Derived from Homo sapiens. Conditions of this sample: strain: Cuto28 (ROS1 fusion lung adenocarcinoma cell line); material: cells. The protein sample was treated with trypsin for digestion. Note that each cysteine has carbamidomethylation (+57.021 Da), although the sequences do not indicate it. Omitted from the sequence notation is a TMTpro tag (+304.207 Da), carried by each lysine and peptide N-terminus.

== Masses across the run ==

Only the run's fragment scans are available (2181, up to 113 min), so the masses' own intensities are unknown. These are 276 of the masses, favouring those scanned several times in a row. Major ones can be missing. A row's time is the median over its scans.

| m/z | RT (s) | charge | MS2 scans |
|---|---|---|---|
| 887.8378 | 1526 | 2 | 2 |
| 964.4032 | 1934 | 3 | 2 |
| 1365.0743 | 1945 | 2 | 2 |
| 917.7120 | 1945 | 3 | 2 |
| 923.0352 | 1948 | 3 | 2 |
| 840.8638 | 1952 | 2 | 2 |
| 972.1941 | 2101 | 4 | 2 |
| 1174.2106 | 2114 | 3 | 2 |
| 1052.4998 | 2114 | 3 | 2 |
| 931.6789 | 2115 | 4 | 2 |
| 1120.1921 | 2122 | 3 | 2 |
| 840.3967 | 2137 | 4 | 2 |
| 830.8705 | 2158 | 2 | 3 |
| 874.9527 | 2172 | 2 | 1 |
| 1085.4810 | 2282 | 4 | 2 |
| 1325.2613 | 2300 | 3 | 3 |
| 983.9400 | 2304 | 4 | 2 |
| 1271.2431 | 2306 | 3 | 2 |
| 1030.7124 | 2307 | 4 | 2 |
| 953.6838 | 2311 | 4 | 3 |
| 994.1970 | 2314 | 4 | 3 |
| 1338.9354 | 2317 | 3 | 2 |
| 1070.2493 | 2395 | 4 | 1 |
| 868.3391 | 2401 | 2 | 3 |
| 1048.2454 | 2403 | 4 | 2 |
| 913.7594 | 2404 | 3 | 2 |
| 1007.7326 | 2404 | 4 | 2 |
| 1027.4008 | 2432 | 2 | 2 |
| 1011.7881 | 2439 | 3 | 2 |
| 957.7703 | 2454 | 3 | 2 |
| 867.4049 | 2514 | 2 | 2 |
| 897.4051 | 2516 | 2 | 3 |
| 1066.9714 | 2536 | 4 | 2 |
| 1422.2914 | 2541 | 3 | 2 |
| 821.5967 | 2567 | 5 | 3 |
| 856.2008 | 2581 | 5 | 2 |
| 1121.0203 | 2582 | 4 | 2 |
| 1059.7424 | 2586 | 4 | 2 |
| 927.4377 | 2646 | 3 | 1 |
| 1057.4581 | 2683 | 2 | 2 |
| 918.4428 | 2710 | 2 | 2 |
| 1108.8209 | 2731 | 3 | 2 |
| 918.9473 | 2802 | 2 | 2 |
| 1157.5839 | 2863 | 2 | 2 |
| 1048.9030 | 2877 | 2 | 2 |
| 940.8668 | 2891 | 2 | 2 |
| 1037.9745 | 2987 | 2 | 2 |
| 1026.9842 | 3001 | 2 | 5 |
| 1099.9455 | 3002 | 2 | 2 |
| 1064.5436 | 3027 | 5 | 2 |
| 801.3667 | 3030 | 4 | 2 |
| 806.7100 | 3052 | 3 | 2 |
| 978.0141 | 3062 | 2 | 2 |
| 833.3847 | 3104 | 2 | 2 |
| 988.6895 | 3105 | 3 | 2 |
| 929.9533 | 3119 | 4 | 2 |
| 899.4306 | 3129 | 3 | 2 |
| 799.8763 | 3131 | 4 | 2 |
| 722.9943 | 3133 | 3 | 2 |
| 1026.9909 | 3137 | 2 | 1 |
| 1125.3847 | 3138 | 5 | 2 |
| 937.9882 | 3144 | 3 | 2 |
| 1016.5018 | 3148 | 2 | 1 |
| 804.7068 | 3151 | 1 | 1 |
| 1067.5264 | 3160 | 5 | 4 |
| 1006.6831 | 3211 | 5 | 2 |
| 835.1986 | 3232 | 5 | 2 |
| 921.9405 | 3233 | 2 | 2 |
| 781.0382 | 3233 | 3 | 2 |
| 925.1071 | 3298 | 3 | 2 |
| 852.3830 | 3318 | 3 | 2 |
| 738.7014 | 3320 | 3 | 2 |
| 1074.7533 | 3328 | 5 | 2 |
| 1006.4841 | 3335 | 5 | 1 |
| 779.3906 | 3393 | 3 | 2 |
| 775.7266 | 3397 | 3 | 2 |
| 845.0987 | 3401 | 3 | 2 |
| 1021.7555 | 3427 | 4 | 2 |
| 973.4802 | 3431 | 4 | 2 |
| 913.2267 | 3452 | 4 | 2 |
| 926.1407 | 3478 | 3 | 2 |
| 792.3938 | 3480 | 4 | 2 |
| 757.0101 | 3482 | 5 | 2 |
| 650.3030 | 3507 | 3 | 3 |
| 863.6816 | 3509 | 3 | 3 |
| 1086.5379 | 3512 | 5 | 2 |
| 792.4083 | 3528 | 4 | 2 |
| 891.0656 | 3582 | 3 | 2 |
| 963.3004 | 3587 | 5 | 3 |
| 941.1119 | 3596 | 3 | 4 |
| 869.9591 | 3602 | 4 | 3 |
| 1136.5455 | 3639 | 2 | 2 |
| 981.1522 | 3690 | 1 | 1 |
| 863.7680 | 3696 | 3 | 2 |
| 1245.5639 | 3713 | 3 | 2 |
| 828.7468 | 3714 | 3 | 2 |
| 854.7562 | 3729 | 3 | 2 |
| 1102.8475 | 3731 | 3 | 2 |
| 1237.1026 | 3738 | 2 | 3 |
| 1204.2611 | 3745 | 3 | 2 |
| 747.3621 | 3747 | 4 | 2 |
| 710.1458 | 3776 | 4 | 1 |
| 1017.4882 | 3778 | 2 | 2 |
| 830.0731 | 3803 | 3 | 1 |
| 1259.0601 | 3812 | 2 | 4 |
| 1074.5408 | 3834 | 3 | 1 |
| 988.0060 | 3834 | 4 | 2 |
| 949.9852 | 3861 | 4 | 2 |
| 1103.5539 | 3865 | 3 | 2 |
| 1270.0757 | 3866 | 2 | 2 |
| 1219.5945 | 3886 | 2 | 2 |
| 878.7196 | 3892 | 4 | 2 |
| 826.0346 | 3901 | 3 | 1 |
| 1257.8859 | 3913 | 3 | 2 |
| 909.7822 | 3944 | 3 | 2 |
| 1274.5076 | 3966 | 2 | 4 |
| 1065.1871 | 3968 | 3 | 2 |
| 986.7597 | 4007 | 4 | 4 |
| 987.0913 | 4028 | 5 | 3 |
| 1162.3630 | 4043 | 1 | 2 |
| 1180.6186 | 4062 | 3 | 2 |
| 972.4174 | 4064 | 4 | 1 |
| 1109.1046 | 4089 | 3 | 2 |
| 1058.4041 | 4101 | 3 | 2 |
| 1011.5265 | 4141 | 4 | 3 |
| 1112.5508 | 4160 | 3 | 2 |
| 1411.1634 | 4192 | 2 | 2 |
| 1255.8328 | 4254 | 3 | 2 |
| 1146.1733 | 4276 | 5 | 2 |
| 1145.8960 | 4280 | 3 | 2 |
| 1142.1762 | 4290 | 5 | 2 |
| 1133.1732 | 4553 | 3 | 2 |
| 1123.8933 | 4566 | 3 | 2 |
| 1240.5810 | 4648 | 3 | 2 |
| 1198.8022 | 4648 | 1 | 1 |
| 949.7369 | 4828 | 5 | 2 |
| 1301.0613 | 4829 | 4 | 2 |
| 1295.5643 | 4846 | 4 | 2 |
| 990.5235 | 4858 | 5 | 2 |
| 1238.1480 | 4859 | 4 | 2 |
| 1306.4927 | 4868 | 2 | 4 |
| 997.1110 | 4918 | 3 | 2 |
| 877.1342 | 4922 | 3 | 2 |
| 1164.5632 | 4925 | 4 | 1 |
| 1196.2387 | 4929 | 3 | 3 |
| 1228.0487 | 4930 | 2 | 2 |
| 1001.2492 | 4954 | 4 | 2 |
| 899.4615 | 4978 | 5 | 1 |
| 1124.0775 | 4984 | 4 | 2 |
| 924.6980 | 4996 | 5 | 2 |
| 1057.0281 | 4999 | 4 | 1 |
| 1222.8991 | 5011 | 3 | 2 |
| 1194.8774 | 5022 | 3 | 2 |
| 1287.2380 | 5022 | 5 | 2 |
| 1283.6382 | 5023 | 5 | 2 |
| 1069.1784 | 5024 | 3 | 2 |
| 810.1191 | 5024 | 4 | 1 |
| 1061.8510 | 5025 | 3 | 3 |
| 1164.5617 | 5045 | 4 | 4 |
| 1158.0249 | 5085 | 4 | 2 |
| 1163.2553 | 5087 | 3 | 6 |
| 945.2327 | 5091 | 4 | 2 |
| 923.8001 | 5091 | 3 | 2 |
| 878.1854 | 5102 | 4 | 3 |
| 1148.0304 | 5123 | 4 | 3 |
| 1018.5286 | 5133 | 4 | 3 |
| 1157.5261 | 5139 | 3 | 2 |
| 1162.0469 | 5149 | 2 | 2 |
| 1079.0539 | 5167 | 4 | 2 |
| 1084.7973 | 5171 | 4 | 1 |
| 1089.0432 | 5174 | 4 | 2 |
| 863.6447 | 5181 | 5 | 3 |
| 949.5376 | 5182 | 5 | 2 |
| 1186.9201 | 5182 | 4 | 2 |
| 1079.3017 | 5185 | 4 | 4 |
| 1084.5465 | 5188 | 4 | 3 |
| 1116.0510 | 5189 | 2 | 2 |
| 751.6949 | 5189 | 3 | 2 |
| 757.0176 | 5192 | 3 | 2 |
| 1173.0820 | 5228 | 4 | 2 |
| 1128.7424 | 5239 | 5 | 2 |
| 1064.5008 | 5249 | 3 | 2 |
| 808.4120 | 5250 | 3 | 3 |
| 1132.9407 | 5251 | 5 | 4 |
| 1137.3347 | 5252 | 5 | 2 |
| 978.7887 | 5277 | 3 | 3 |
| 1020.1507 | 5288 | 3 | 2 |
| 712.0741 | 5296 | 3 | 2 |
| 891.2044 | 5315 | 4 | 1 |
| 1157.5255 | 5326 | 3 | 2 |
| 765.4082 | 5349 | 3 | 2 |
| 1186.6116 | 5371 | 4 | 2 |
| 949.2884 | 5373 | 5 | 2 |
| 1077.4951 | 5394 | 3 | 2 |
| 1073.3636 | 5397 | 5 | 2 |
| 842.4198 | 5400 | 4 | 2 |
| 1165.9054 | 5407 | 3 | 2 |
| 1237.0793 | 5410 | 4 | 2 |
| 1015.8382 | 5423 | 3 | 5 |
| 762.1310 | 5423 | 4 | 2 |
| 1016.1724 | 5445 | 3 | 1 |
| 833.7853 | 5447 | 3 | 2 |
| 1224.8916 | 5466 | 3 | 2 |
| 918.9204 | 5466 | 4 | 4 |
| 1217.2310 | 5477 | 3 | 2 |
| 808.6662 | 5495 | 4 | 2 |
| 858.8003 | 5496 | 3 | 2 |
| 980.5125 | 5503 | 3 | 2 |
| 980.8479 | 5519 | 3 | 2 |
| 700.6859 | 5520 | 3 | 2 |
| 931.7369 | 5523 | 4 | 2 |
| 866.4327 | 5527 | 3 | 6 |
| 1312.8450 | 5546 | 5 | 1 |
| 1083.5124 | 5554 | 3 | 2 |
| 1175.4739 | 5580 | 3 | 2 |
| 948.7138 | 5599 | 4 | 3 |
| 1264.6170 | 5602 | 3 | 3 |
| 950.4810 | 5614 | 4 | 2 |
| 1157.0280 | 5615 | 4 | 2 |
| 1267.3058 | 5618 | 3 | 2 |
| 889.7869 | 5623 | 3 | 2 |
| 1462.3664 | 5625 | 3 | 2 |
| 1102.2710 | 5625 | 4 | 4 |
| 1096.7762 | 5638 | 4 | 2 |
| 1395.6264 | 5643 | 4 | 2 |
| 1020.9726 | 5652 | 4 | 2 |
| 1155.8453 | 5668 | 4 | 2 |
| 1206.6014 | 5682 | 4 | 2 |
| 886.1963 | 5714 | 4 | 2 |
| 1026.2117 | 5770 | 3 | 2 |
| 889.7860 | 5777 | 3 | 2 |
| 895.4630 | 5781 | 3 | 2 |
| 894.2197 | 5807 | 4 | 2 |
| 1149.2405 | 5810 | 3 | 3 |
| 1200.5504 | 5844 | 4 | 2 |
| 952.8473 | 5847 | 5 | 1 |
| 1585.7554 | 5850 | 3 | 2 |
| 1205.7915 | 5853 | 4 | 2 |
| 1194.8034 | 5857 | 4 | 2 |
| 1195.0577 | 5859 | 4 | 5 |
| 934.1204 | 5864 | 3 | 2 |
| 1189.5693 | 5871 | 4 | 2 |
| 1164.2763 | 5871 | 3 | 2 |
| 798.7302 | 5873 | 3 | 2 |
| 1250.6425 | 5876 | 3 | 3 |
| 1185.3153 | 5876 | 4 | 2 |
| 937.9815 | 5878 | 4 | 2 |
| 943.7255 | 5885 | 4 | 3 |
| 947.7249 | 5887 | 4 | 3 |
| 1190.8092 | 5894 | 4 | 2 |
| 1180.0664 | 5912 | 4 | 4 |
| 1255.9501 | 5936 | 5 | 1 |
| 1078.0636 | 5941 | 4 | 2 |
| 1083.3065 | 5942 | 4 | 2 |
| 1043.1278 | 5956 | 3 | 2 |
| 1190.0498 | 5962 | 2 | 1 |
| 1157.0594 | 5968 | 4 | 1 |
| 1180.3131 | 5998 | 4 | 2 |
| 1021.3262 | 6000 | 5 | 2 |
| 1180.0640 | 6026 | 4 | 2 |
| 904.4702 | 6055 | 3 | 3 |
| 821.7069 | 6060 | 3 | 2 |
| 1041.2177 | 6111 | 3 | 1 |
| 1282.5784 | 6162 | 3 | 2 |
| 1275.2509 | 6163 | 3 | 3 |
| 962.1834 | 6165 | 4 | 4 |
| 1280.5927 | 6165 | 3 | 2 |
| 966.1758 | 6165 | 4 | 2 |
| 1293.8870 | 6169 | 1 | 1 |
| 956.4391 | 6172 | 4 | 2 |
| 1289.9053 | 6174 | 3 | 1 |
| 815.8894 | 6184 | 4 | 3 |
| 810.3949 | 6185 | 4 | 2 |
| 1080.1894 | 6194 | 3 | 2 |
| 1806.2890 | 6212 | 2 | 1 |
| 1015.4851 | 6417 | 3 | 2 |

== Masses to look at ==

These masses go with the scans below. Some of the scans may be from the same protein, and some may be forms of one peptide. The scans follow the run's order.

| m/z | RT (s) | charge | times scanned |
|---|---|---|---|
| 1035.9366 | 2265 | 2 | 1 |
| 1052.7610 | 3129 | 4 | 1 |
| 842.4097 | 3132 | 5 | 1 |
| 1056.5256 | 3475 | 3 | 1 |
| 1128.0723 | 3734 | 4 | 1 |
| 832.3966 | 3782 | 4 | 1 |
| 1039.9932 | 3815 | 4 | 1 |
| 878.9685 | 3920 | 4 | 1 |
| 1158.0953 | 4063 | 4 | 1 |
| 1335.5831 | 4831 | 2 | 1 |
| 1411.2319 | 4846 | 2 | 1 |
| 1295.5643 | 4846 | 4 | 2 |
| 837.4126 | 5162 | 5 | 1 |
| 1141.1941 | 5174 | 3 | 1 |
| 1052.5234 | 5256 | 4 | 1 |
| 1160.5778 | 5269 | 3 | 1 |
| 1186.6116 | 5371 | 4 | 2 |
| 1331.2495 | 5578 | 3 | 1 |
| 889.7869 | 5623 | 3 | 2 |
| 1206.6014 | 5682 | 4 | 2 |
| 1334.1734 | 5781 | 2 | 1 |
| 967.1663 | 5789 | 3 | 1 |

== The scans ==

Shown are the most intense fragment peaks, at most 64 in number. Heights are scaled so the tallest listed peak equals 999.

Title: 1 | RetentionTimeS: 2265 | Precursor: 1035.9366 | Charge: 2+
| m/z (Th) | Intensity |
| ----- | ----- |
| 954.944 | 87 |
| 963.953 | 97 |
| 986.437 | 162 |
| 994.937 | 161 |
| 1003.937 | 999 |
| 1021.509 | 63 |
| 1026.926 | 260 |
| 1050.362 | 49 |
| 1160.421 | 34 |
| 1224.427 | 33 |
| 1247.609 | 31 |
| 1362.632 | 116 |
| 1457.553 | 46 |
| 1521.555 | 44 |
Peaks accounted for: y(8) = 1050.362 | y(10) +SS = 1224.427 | y(13) +PAE = 1521.555 | b(8) = 1021.509 | b(10) +PE = 1247.609 | b(11) +D = 1362.632 | y(10)-CH4SO = 1160.421 | y(13)-CH4SO = 1457.553 | precursor-CH4SO^2 = 1003.937 | precursor-H2O^2 = 1026.926
Leading candidate: ASSPAESSPEDSGY(+79.97)M(+15.99)R (0.85) / other (0.15)

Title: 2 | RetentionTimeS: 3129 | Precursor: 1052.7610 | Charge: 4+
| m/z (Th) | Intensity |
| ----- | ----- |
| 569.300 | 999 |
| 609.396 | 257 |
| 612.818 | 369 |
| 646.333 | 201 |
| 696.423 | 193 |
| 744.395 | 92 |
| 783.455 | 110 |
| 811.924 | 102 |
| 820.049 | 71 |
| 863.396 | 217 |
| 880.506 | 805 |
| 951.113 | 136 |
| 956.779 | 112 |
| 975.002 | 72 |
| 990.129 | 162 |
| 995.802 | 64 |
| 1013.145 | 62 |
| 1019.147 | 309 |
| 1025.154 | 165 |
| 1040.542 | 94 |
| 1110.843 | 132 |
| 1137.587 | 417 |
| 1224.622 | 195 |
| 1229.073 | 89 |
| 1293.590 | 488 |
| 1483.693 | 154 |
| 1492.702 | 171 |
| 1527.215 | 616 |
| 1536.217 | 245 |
Peaks accounted for: y(3) +SAK = 609.396 | y(4) +S = 696.423 | y(5) +S = 783.455 | y(6) +P = 880.506 | y(7) +C = 1040.542 | y(8) +P = 1137.587 | y(8)^2 = 569.300 | y(9) +S = 1224.622 | y(9)^2 = 612.818 | y(13)^2 = 811.924 | b(8)^2 = 646.333 | b(10)^2 +PV = 744.395 | b(15)^2 = 975.002 | b(19)^2 = 1229.073 | b(20)^2 +E = 1293.590 | b(24)^2 = 1492.702 | b(25)^2 +S = 1536.217 | b(24)-H2O^2 = 1483.693 | b(25)-H2O^2 = 1527.215
Leading candidate: YRPENTPEPVSTSVSHY(+79.97)GAEPTTVSPCPSSSAK (0.85) / other (0.15)

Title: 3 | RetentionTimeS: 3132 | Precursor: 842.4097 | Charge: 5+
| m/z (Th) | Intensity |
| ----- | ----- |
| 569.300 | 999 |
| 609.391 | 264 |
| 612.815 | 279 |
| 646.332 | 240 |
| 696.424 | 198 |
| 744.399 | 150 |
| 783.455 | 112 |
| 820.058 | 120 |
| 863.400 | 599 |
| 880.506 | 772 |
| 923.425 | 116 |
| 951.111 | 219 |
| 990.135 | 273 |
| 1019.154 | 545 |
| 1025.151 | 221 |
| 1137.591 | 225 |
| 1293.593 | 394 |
Same neutral mass as scan 2, in a different charge state and at about the same time. Recurring here: that scan's b(20)^2, y(3), y(4), y(5), y(6), y(8), y(8)^2 and y(9)^2.
Peaks accounted for: y(3) +SAK = 609.391 | y(4) +S = 696.424 | y(5) +S = 783.455 | y(6) +P = 880.506 | y(8) +PC = 1137.591 | y(8)^2 = 569.300 | y(9)^2 +S = 612.815 | b(8)^2 = 646.332 | b(10)^2 +PV = 744.399 | b(20)^2 = 1293.593
Leading candidate: YRPENTPEPVSTSVSHY(+79.97)GAEPTTVSPCPSSSAK (0.65) / Y(+79.97)RPENTPEPVSTSVSHYGAEPTTVSPCPSSSAK (0.05) / YRPENTPEPVSTSVS(+79.97)HYGAEPTTVSPCPSSSAK (0.05) / other (0.25)

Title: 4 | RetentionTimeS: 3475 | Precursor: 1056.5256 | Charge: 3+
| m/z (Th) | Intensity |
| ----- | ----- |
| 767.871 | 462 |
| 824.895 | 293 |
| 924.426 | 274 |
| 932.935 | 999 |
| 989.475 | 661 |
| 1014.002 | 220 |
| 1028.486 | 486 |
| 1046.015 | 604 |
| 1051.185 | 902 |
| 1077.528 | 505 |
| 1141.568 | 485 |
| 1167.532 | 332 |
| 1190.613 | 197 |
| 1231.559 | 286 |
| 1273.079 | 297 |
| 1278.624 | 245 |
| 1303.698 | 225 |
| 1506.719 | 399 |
Peaks accounted for: y(6) = 1077.528 | y(7) +I = 1190.613 | y(8) +L = 1303.698 | y(14)^2 = 1014.002 | b(6) = 1028.486 | b(7) +L = 1141.568 | b(8) +H = 1278.624 | b(10)^2 +QQ = 767.871 | b(11)^2 +N = 824.895 | b(13)^2 +TD = 932.935 | b(14)^2 +L = 989.475 | b(15)^2 +I = 1046.015 | b(16)^2 +Y(+79.97) = 1167.532 | b(17)^2 +Q = 1231.559 | b(13)-NH3^2 = 924.426 | b(18)-H2O^2 = 1273.079
Leading candidate: NTDYTELHQQNTDLIY(+79.97)QTGPK (0.99)

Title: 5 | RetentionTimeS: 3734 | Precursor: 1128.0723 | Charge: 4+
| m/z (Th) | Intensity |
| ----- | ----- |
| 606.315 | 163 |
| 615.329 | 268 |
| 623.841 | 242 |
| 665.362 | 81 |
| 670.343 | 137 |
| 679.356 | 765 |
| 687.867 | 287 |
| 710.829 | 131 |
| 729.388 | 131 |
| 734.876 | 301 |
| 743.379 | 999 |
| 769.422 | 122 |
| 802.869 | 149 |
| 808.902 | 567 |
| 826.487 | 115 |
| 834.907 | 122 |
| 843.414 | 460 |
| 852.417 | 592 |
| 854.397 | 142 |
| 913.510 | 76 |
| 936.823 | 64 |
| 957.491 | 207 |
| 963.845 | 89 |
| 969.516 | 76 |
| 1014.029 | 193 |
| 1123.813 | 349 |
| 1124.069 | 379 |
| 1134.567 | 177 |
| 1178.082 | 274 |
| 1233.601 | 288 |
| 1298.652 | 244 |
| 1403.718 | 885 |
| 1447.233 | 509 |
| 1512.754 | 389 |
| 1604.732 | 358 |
Peaks accounted for: y(8) = 854.397 | y(12)^2 = 710.829 | y(14) +PS = 1604.732 | y(14)^2 = 802.869 | y(18)^2 = 1134.567 | y(19)^2 +S = 1178.082 | y(21)^2 +IQ = 1298.652 | y(23)^2 +PI = 1403.718 | y(24)^2 +S = 1447.233 | y(25)^2 +M = 1512.754 | b(6) = 913.510 | b(9)^2 +TTN = 615.329 | b(10)^2 +Q = 679.356 | b(11)^2 +Q = 743.379 | b(12)^2 +M = 808.902 | b(13)^2 +S = 852.417 | b(15)^2 +PI = 957.491 | b(16)^2 +I = 1014.029 | y(20)-NH3^2 = 1233.601 | b(9)-H2O^2 = 606.315 | b(10)-H2O^2 = 670.343 | b(11)-NH3^2 = 734.876 | b(13)-H2O^2 = 843.414 | precursor-NH3^4 = 1123.813 | precursor-NH3^4 13C = 1124.069
Leading candidate: SHPSLSTTNQQMSPIIQSGSSKPSPIY(+79.97)ISSYSSPAR (0.85) / other (0.15)

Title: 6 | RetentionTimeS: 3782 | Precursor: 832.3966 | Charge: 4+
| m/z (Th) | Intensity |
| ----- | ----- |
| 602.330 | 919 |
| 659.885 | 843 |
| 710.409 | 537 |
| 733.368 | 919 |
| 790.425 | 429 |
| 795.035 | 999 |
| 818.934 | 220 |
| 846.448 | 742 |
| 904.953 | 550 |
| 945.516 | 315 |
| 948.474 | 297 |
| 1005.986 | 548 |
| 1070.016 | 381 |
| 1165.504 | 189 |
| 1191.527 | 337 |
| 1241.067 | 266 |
Peaks accounted for: y(6) = 602.330 | y(7) +M = 733.368 | y(8) +L = 846.448 | y(9) +V = 945.516 | b(6)^2 = 659.885 | b(7)^2 +T = 710.409 | b(8)^2 +C = 790.425 | b(9)^2 +G = 818.934 | b(11)^2 +GD = 904.953 | b(12)^2 +S = 948.474 | b(13)^2 +D = 1005.986 | b(14)^2 +Q = 1070.016 | b(15)^2 +Y(+79.97) = 1191.527 | b(16)^2 +V = 1241.067
Leading candidate: SYKAPYTCGGDSDQY(+79.97)VLMSSPVGR (0.99)

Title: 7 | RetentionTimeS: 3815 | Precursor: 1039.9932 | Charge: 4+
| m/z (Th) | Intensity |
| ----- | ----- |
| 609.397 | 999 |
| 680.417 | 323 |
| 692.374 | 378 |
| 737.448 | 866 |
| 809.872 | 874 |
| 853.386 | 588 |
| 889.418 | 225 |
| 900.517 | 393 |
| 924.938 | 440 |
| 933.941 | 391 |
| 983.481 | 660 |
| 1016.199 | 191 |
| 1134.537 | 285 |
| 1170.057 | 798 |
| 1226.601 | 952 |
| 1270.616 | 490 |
Peaks accounted for: y(3) +SAK = 609.397 | y(4) +A = 680.417 | y(5) +G = 737.448 | y(6) +Y = 900.517 | y(11)^2 = 809.872 | y(12)^2 +S = 853.386 | b(3) +HSY = 692.374 | b(16)^2 = 933.941 | b(17)^2 +V = 983.481 | b(20)^2 +SSQ = 1134.537 | b(21)^2 +A = 1170.057 | b(22)^2 +I = 1226.601 | b(15)-H2O^2 = 889.418 | b(16)-H2O^2 = 924.938
Leading candidate: HSYPLSSTSGNADSSAVSSQAISPY(+79.97)ACFYGASAK (0.85) / other (0.15)

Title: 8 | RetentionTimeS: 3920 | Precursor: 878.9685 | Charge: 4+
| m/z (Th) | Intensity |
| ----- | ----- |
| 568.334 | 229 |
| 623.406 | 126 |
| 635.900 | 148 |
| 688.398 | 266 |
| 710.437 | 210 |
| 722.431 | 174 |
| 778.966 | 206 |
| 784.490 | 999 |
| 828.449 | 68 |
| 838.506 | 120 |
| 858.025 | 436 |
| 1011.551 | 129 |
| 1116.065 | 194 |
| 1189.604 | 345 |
Peaks accounted for: y(3) +TAK = 623.406 | y(4) +S = 710.437 | y(5) +Q = 838.506 | y(8)^2 +PSL = 568.334 | b(8)^2 = 722.431 | b(9)^2 +I = 778.966 | b(14)^2 = 1116.065 | b(15)^2 +F = 1189.604
Leading candidate: KTPQGPPEIY(+79.97)SDTQFPSLQSTAK (0.85) / other (0.15)

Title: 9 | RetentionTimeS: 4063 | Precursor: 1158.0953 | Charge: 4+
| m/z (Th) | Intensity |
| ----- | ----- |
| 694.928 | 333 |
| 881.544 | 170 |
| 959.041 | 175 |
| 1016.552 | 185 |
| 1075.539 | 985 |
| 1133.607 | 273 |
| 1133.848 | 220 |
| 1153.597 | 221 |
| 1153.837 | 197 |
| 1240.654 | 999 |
Peaks accounted for: y(5) = 881.544 | y(15)^2 = 1075.539 | b(7)^2 = 694.928 | b(13)^2 = 959.041 | b(14)^2 +D = 1016.552 | b(16)^2 +SF = 1133.607 | b(18)^2 +VD = 1240.654 | precursor-H2O^4 = 1153.597 | precursor-NH3^4 = 1153.837
Leading candidate: RKPSVPDSASPADDSFVDPGERLY(+79.97)DLNMPAYVK (0.55) / other (0.45)

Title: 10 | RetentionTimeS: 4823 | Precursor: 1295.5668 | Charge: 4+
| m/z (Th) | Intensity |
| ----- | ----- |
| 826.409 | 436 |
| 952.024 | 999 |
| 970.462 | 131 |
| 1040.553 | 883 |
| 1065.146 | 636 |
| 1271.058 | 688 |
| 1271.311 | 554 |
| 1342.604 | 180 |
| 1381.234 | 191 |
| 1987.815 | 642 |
Peaks accounted for: y(10) = 1040.553 | y(15)^2 = 952.024 | b(5) = 826.409 | b(7) +GS = 970.462 | b(10) +AWD = 1342.604 | b(15) = 1987.815 | precursor-H3PO4^4 = 1271.058 | precursor-H3PO4^4 13C = 1271.311
Leading candidate: MAGFDGSAWDEEEEEPPDHQY(+79.97)Y(+79.97)NDFPGKEPPLGGVVDMR (0.60) / other (0.40)

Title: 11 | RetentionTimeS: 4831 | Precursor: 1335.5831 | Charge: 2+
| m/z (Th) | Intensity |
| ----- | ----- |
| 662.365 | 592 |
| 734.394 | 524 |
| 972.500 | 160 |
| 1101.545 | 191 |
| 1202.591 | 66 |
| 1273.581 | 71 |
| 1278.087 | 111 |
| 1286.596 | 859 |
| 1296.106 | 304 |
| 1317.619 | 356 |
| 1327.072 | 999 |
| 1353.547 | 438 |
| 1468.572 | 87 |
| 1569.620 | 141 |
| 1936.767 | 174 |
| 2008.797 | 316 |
Peaks accounted for: y(6) = 734.394 | y(11) = 1353.547 | y(12) +D = 1468.572 | y(13) +T = 1569.620 | y(16) +YFE = 2008.797 | b(3) +LED = 662.365 | b(5) +YF = 972.500 | b(6) +E = 1101.545 | b(7) +T = 1202.591 | b(8) +D = 1317.619 | b(13) = 1936.767 | precursor-H3PO4^2 = 1286.596 | precursor-NH3^2 = 1327.072
Leading candidate: LEDYFETDSSY(+79.97)SDANNFIR (0.90)

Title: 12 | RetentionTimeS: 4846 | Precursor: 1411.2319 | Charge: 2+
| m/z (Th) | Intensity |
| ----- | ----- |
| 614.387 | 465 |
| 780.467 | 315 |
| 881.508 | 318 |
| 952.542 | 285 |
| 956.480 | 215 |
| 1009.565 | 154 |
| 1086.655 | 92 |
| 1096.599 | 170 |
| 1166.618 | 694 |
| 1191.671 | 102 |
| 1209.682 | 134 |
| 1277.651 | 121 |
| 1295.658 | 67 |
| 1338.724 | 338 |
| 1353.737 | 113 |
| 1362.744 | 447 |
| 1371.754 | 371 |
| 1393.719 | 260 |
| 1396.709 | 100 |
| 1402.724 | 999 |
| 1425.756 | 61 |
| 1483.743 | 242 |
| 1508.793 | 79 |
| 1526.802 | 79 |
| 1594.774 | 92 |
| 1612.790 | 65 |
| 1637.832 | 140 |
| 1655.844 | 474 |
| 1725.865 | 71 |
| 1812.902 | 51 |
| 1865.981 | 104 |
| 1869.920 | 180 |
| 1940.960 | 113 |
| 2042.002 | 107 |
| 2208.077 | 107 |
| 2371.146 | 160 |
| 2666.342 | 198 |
Peaks accounted for: y(2) +YK = 614.387 | y(4) +Y(+79.97)V = 956.480 | y(6) +PI = 1166.618 | y(7) +E = 1295.658 | y(8) +T = 1396.709 | y(9) +S = 1483.743 | y(10) +E = 1612.790 | y(11) +L = 1725.865 | y(12) +S = 1812.902 | y(13) +G = 1869.920 | y(14) +A = 1940.960 | y(15) +T = 2042.002 | b(5) = 881.508 | b(6) +A = 952.542 | b(7) +G = 1009.565 | b(8) +S = 1096.599 | b(9) +L = 1209.682 | b(10) +E = 1338.724 | b(11) +S = 1425.756 | b(12) +T = 1526.802 | b(13) +E = 1655.844 | b(15) +PI = 1865.981 | b(17) +Y(+79.97)V = 2208.077 | b(18) +Y = 2371.146 | y(7)-H2O = 1277.651 | y(10)-H2O = 1594.774 | b(9)-H2O = 1191.671 | b(12)-H2O = 1508.793 | b(13)-H2O = 1637.832 | precursor-NH3^2 = 1402.724
Leading candidate: TFNLTAGSLESTEPIY(+79.97)VYK (0.95)

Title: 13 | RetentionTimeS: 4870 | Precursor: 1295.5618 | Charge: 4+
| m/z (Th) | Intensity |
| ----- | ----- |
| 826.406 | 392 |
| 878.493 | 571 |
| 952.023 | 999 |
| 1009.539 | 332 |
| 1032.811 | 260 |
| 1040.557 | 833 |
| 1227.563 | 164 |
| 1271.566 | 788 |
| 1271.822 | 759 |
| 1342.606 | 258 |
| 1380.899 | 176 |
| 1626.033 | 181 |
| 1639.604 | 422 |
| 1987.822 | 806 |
Peaks accounted for: y(10) = 1040.557 | y(14)^2 = 878.493 | y(15)^2 +F = 952.023 | y(16)^2 +D = 1009.539 | b(5) = 826.406 | b(10) = 1342.606 | b(15) = 1987.822
Leading candidate: MAGFDGSAWDEEEEEPPDHQY(+79.97)Y(+79.97)NDFPGKEPPLGGVVDMR (0.60) / other (0.40)

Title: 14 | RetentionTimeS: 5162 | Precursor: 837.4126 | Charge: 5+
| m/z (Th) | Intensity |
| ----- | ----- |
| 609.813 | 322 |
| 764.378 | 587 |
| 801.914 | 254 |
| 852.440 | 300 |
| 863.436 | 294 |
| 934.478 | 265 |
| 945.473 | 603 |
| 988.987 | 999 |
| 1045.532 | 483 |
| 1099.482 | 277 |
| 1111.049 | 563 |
Peaks accounted for: y(9) = 1099.482 | y(11)^2 +AK = 801.914 | y(12)^2 +T = 852.440 | y(14)^2 +GE = 945.473 | y(15)^2 +S = 988.987 | y(16)^2 +L = 1045.532 | y(17)^2 +M = 1111.049 | b(5) = 764.378 | b(6) +V = 863.436 | b(7) +A = 934.478
Leading candidate: AEGSDVANAVLDGADCIMLSGETAKGDY(+79.97)PLEAVR (0.90)

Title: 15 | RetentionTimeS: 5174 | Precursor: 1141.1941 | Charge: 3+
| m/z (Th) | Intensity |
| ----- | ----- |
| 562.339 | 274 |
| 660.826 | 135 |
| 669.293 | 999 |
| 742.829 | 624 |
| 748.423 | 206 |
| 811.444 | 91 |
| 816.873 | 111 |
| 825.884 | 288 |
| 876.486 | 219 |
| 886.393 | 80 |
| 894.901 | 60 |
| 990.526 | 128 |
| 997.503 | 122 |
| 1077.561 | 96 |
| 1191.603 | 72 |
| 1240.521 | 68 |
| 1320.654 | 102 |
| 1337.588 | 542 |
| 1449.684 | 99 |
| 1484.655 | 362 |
Peaks accounted for: y(6) = 811.444 | y(8) +GE = 997.503 | y(9) +Y(+79.97) = 1240.521 | y(10) +P = 1337.588 | y(10)^2 = 669.293 | y(11) +F = 1484.655 | y(11)^2 = 742.829 | y(14)^2 +SSI = 886.393 | b(4) = 748.423 | b(5) +Q = 876.486 | b(6) +N = 990.526 | b(7) +S = 1077.561 | b(8) +N = 1191.603 | b(9) +E = 1320.654 | b(10) +E = 1449.684
Leading candidate: SVAWQNSNEENSSSIFPY(+79.97)GETFLFQR (0.99)

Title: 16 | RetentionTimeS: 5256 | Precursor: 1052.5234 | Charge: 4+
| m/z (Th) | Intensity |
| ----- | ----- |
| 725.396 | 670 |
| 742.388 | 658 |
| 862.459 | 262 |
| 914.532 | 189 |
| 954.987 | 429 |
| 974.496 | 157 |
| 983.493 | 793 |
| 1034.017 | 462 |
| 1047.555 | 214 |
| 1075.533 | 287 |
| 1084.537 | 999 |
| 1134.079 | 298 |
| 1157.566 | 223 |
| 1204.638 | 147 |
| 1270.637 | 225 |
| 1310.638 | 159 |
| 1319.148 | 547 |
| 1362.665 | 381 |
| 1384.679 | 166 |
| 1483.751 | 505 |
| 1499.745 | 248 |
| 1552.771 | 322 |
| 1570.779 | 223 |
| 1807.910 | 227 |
Peaks accounted for: y(7) = 725.396 | y(8) +H = 862.459 | y(12) = 1204.638 | y(17) = 1807.910 | y(18)^2 +T = 954.987 | y(19)^2 +G = 983.493 | y(20)^2 +T = 1034.017 | y(21)^2 +T = 1084.537 | y(22)^2 +V = 1134.079 | y(26)^2 = 1319.148 | y(27)^2 +S = 1362.665 | b(6) = 914.532 | b(7) +Y(+79.97) = 1157.566 | b(8) +L = 1270.637 | b(9) +N = 1384.679 | b(10) +V = 1483.751 | b(11) +S = 1570.779 | y(19)-H2O^2 = 974.496 | y(21)-H2O^2 = 1075.533 | y(26)-NH3^2 = 1310.638 | b(11)-H2O = 1552.771
Leading candidate: LLPNGDY(+79.97)LNVSPSDAVTTGTPPDFFSAALHPGGEPLR (0.90)

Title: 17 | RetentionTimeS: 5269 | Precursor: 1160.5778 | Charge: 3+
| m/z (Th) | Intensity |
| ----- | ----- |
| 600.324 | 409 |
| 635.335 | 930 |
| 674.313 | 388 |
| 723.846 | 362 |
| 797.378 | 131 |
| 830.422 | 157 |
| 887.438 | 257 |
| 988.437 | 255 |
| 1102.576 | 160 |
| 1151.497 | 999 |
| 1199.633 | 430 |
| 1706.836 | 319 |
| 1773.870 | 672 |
Peaks accounted for: y(9) = 1102.576 | y(10) +P = 1199.633 | y(10)^2 = 600.324 | y(15) = 1773.870 | y(15)^2 = 887.438 | b(5) = 988.437 | b(6) +Y = 1151.497 | b(11) = 1706.836
Leading candidate: IPY(+79.97)DDYPVVFLPAYENPPAWIPPHER (0.60) / other (0.40)

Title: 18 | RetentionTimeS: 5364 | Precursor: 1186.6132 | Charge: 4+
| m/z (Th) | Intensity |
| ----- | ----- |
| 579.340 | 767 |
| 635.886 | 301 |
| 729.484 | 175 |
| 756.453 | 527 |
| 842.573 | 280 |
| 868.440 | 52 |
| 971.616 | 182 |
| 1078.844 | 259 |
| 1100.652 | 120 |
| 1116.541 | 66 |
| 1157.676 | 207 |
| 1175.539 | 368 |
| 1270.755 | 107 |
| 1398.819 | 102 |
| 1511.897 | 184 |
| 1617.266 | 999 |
Peaks accounted for: y(16)^2 = 1175.539 | b(4) = 729.484 | b(5) +L = 842.573 | b(6) +E = 971.616 | b(7) +E = 1100.652 | b(8) +G = 1157.676 | b(9) +L = 1270.755 | b(10) +Q = 1398.819 | b(11) +L = 1511.897
Leading candidate: IIPTLEEGLQLPSPTATSQLPLESDAVECLNYQHY(+79.97)K (0.60) / IIPTLEEGLQLPSPTATSQLPLESDAVECLNY(+79.97)QHYK (0.25)

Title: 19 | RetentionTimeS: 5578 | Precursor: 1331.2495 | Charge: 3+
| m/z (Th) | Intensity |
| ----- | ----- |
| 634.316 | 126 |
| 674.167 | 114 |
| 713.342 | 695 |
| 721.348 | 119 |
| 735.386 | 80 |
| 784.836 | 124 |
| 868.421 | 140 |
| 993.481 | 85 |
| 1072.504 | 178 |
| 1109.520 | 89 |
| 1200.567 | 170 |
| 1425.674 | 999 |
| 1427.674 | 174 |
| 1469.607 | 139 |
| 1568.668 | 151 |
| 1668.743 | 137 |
Peaks accounted for: y(6) = 634.316 | y(7) +S = 721.348 | y(8) +F = 868.421 | y(10) +GF = 1072.504 | y(11) +Q = 1200.567 | y(13) +PQ = 1425.674 | y(13)^2 = 713.342 | b(6) = 993.481 | b(10) = 1469.607 | b(11) +V = 1568.668
Leading candidate: ALMDEEDMDDVVDADEY(+79.97)LIPQQGFFSSPSTSR (0.90)

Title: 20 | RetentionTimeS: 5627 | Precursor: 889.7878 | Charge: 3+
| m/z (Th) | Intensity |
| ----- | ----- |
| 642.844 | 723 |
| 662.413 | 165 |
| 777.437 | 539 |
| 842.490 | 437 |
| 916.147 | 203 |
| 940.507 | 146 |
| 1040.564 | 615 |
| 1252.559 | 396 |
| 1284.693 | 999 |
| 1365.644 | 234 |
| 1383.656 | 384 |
Peaks accounted for: y(10) = 1040.564 | y(12) +PF = 1284.693 | y(12)^2 = 642.844 | b(3) +FPL = 662.413 | b(4) +D = 777.437 | b(5) +Y = 940.507 | b(8) +Y(+79.97)SI = 1383.656 | b(7)-H2O = 1252.559 | b(8)-H2O = 1365.644
Leading candidate: FPLDYY(+79.97)SIPFPTPTTPLTGR (0.80) / FPLDY(+79.97)YSIPFPTPTTPLTGR (0.05)

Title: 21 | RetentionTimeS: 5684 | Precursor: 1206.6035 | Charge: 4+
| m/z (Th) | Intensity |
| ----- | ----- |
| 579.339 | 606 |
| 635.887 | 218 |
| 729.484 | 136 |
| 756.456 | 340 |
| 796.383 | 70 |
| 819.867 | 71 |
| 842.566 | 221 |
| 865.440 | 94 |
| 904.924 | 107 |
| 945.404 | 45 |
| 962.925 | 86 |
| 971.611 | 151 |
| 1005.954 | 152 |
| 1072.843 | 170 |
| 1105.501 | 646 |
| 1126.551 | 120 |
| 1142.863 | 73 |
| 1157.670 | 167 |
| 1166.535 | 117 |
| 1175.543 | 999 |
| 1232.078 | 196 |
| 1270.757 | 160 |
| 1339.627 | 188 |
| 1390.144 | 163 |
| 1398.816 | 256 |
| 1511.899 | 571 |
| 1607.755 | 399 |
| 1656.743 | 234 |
Peaks accounted for: y(9)^2 = 819.867 | y(11)^2 +AV = 904.924 | y(13)^2 +SD = 1005.954 | y(16)^2 +PLE = 1175.543 | y(17)^2 +L = 1232.078 | y(19)^2 +SQ = 1339.627 | y(20)^2 +T = 1390.144 | y(25)^2 = 1656.743 | b(4) = 729.484 | b(5) +L = 842.566 | b(6) +E = 971.611 | b(8) +EG = 1157.670 | b(9) +L = 1270.757 | b(10) +Q = 1398.816 | b(11) +L = 1511.899 | y(5)-NH3 = 1105.501 | y(16)-H2O^2 = 1166.535 | y(25)-H3PO4^2 = 1607.755
Leading candidate: IIPTLEEGLQLPS(+79.97)PTATSQLPLESDAVECLNYQHY(+79.97)K (0.50) / IIPTLEEGLQLPS(+79.97)PTATSQLPLESDAVECLNY(+79.97)QHYK (0.15) / IIPTLEEGLQLPSPT(+79.97)ATSQLPLESDAVECLNYQHY(+79.97)K (0.10) / IIPTLEEGLQLPSPTAT(+79.97)SQLPLESDAVECLNYQHY(+79.97)K (0.05) / other (0.20)

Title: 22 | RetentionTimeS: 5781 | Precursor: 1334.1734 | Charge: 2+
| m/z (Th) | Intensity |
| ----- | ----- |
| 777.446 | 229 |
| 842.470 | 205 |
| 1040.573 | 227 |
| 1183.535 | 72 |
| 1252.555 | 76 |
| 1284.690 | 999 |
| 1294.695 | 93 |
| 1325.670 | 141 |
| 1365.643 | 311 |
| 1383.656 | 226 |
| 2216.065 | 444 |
Peaks accounted for: y(8) = 842.470 | y(10) +PT = 1040.573 | y(12) +PF = 1284.690 | y(19) = 2216.065 | b(4) = 777.446 | b(6) +Y(+79.97)Y = 1183.535 | b(8) +SI = 1383.656 | b(7)-H2O = 1252.555 | b(8)-H2O = 1365.643 | precursor-NH3^2 = 1325.670
Leading candidate: FPLDY(+79.97)YSIPFPTPTTPLTGR (0.55) / FPLDYY(+79.97)SIPFPTPTTPLTGR (0.30)

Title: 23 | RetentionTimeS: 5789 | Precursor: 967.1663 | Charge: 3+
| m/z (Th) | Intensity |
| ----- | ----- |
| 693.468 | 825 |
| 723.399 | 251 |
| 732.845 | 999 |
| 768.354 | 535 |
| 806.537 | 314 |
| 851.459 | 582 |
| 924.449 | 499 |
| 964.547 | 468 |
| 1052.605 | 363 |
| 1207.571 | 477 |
Peaks accounted for: y(4) = 806.537 | y(6) +DM = 1052.605 | b(4) = 723.399 | b(5) +Q = 851.459 | b(6) +L = 964.547 | b(7) +Y(+79.97) = 1207.571
Leading candidate: AEAFQLY(+79.97)QEAAQLDMLLEK (0.90)

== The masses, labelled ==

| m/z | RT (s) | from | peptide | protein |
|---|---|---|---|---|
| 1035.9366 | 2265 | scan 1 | ASSPAESSPEDSGY(+79.97)M(+15.99)R | IRS2 |
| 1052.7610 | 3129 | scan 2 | YRPENTPEPVSTSVSHY(+79.97)GAEPTTVSPCPSSSAK | YES1 |
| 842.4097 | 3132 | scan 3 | YRPENTPEPVSTSVSHY(+79.97)GAEPTTVSPCPSSSAK (uncertain) | YES1, if the peptide is right |
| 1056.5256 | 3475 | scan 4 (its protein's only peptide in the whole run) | NTDYTELHQQNTDLIY(+79.97)QTGPK | GOLGA5 (rests on one peptide) |
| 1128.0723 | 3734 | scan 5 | SHPSLSTTNQQMSPIIQSGSSKPSPIY(+79.97)ISSYSSPAR | PKP4 |
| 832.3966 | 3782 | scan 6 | SYKAPYTCGGDSDQY(+79.97)VLMSSPVGR | IRS2 |
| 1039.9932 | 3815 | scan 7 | HSYPLSSTSGNADSSAVSSQAISPY(+79.97)ACFYGASAK | ARAP2 |
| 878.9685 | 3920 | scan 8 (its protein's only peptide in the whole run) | KTPQGPPEIY(+79.97)SDTQFPSLQSTAK | CDV3 (rests on one peptide) |
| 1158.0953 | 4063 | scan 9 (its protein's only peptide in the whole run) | RKPSVPDSASPADDSFVDPGERLY(+79.97)DLNMPAYVK (uncertain) | NCK1, if the peptide is right (rests on one peptide) |
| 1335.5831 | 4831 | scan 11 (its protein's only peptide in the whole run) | LEDYFETDSSY(+79.97)SDANNFIR | FRK (rests on one peptide) |
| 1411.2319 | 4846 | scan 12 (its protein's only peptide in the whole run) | TFNLTAGSLESTEPIY(+79.97)VYK | PDXDC1 (rests on one peptide) |
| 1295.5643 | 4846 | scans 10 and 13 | MAGFDGSAWDEEEEEPPDHQY(+79.97)Y(+79.97)NDFPGKEPPLGGVVDMR (uncertain) | SHC1, if the peptide is right |
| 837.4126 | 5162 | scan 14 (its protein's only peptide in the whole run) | AEGSDVANAVLDGADCIMLSGETAKGDY(+79.97)PLEAVR | PKM (rests on one peptide) |
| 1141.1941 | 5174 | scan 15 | SVAWQNSNEENSSSIFPY(+79.97)GETFLFQR | ARAP2 |
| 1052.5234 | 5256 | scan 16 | LLPNGDY(+79.97)LNVSPSDAVTTGTPPDFFSAALHPGGEPLR | IRS2 |
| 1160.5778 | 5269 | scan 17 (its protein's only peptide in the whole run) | IPY(+79.97)DDYPVVFLPAYENPPAWIPPHER (uncertain) | PDZD11, if the peptide is right (rests on one peptide) |
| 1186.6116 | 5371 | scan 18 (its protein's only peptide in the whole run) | IIPTLEEGLQLPSPTATSQLPLESDAVECLNYQHY(+79.97)K (site uncertain) | HNRNPK (rests on one peptide) |
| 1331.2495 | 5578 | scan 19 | ALMDEEDMDDVVDADEY(+79.97)LIPQQGFFSSPSTSR | EGFR |
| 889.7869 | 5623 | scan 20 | FPLDYY(+79.97)SIPFPTPTTPLTGR (site uncertain) | UBAP2L |
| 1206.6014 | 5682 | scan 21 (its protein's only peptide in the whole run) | IIPTLEEGLQLPS(+79.97)PTATSQLPLESDAVECLNYQHY(+79.97)K (uncertain) | HNRNPK, if the peptide is right (rests on one peptide) |
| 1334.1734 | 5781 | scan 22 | FPLDY(+79.97)YSIPFPTPTTPLTGR (site uncertain) | UBAP2L |
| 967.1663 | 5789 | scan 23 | AEAFQLY(+79.97)QEAAQLDMLLEK | FLOT1 |

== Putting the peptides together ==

- Scans 1, 6 and 16: 3 peptides of Insulin receptor substrate 2 (IRS2, Q9Y4H2). These scans cover residues 729-744, 760-796 and 809-832 of its 1338 residues.
- Scans 7 and 15: 2 peptides of Arf-GAP with Rho-GAP domain, ANK repeat and PH domain-containing protein 2 (ARAP2, Q8WZ64). These scans cover residues 317-342 and 449-482 of its 1704 residues.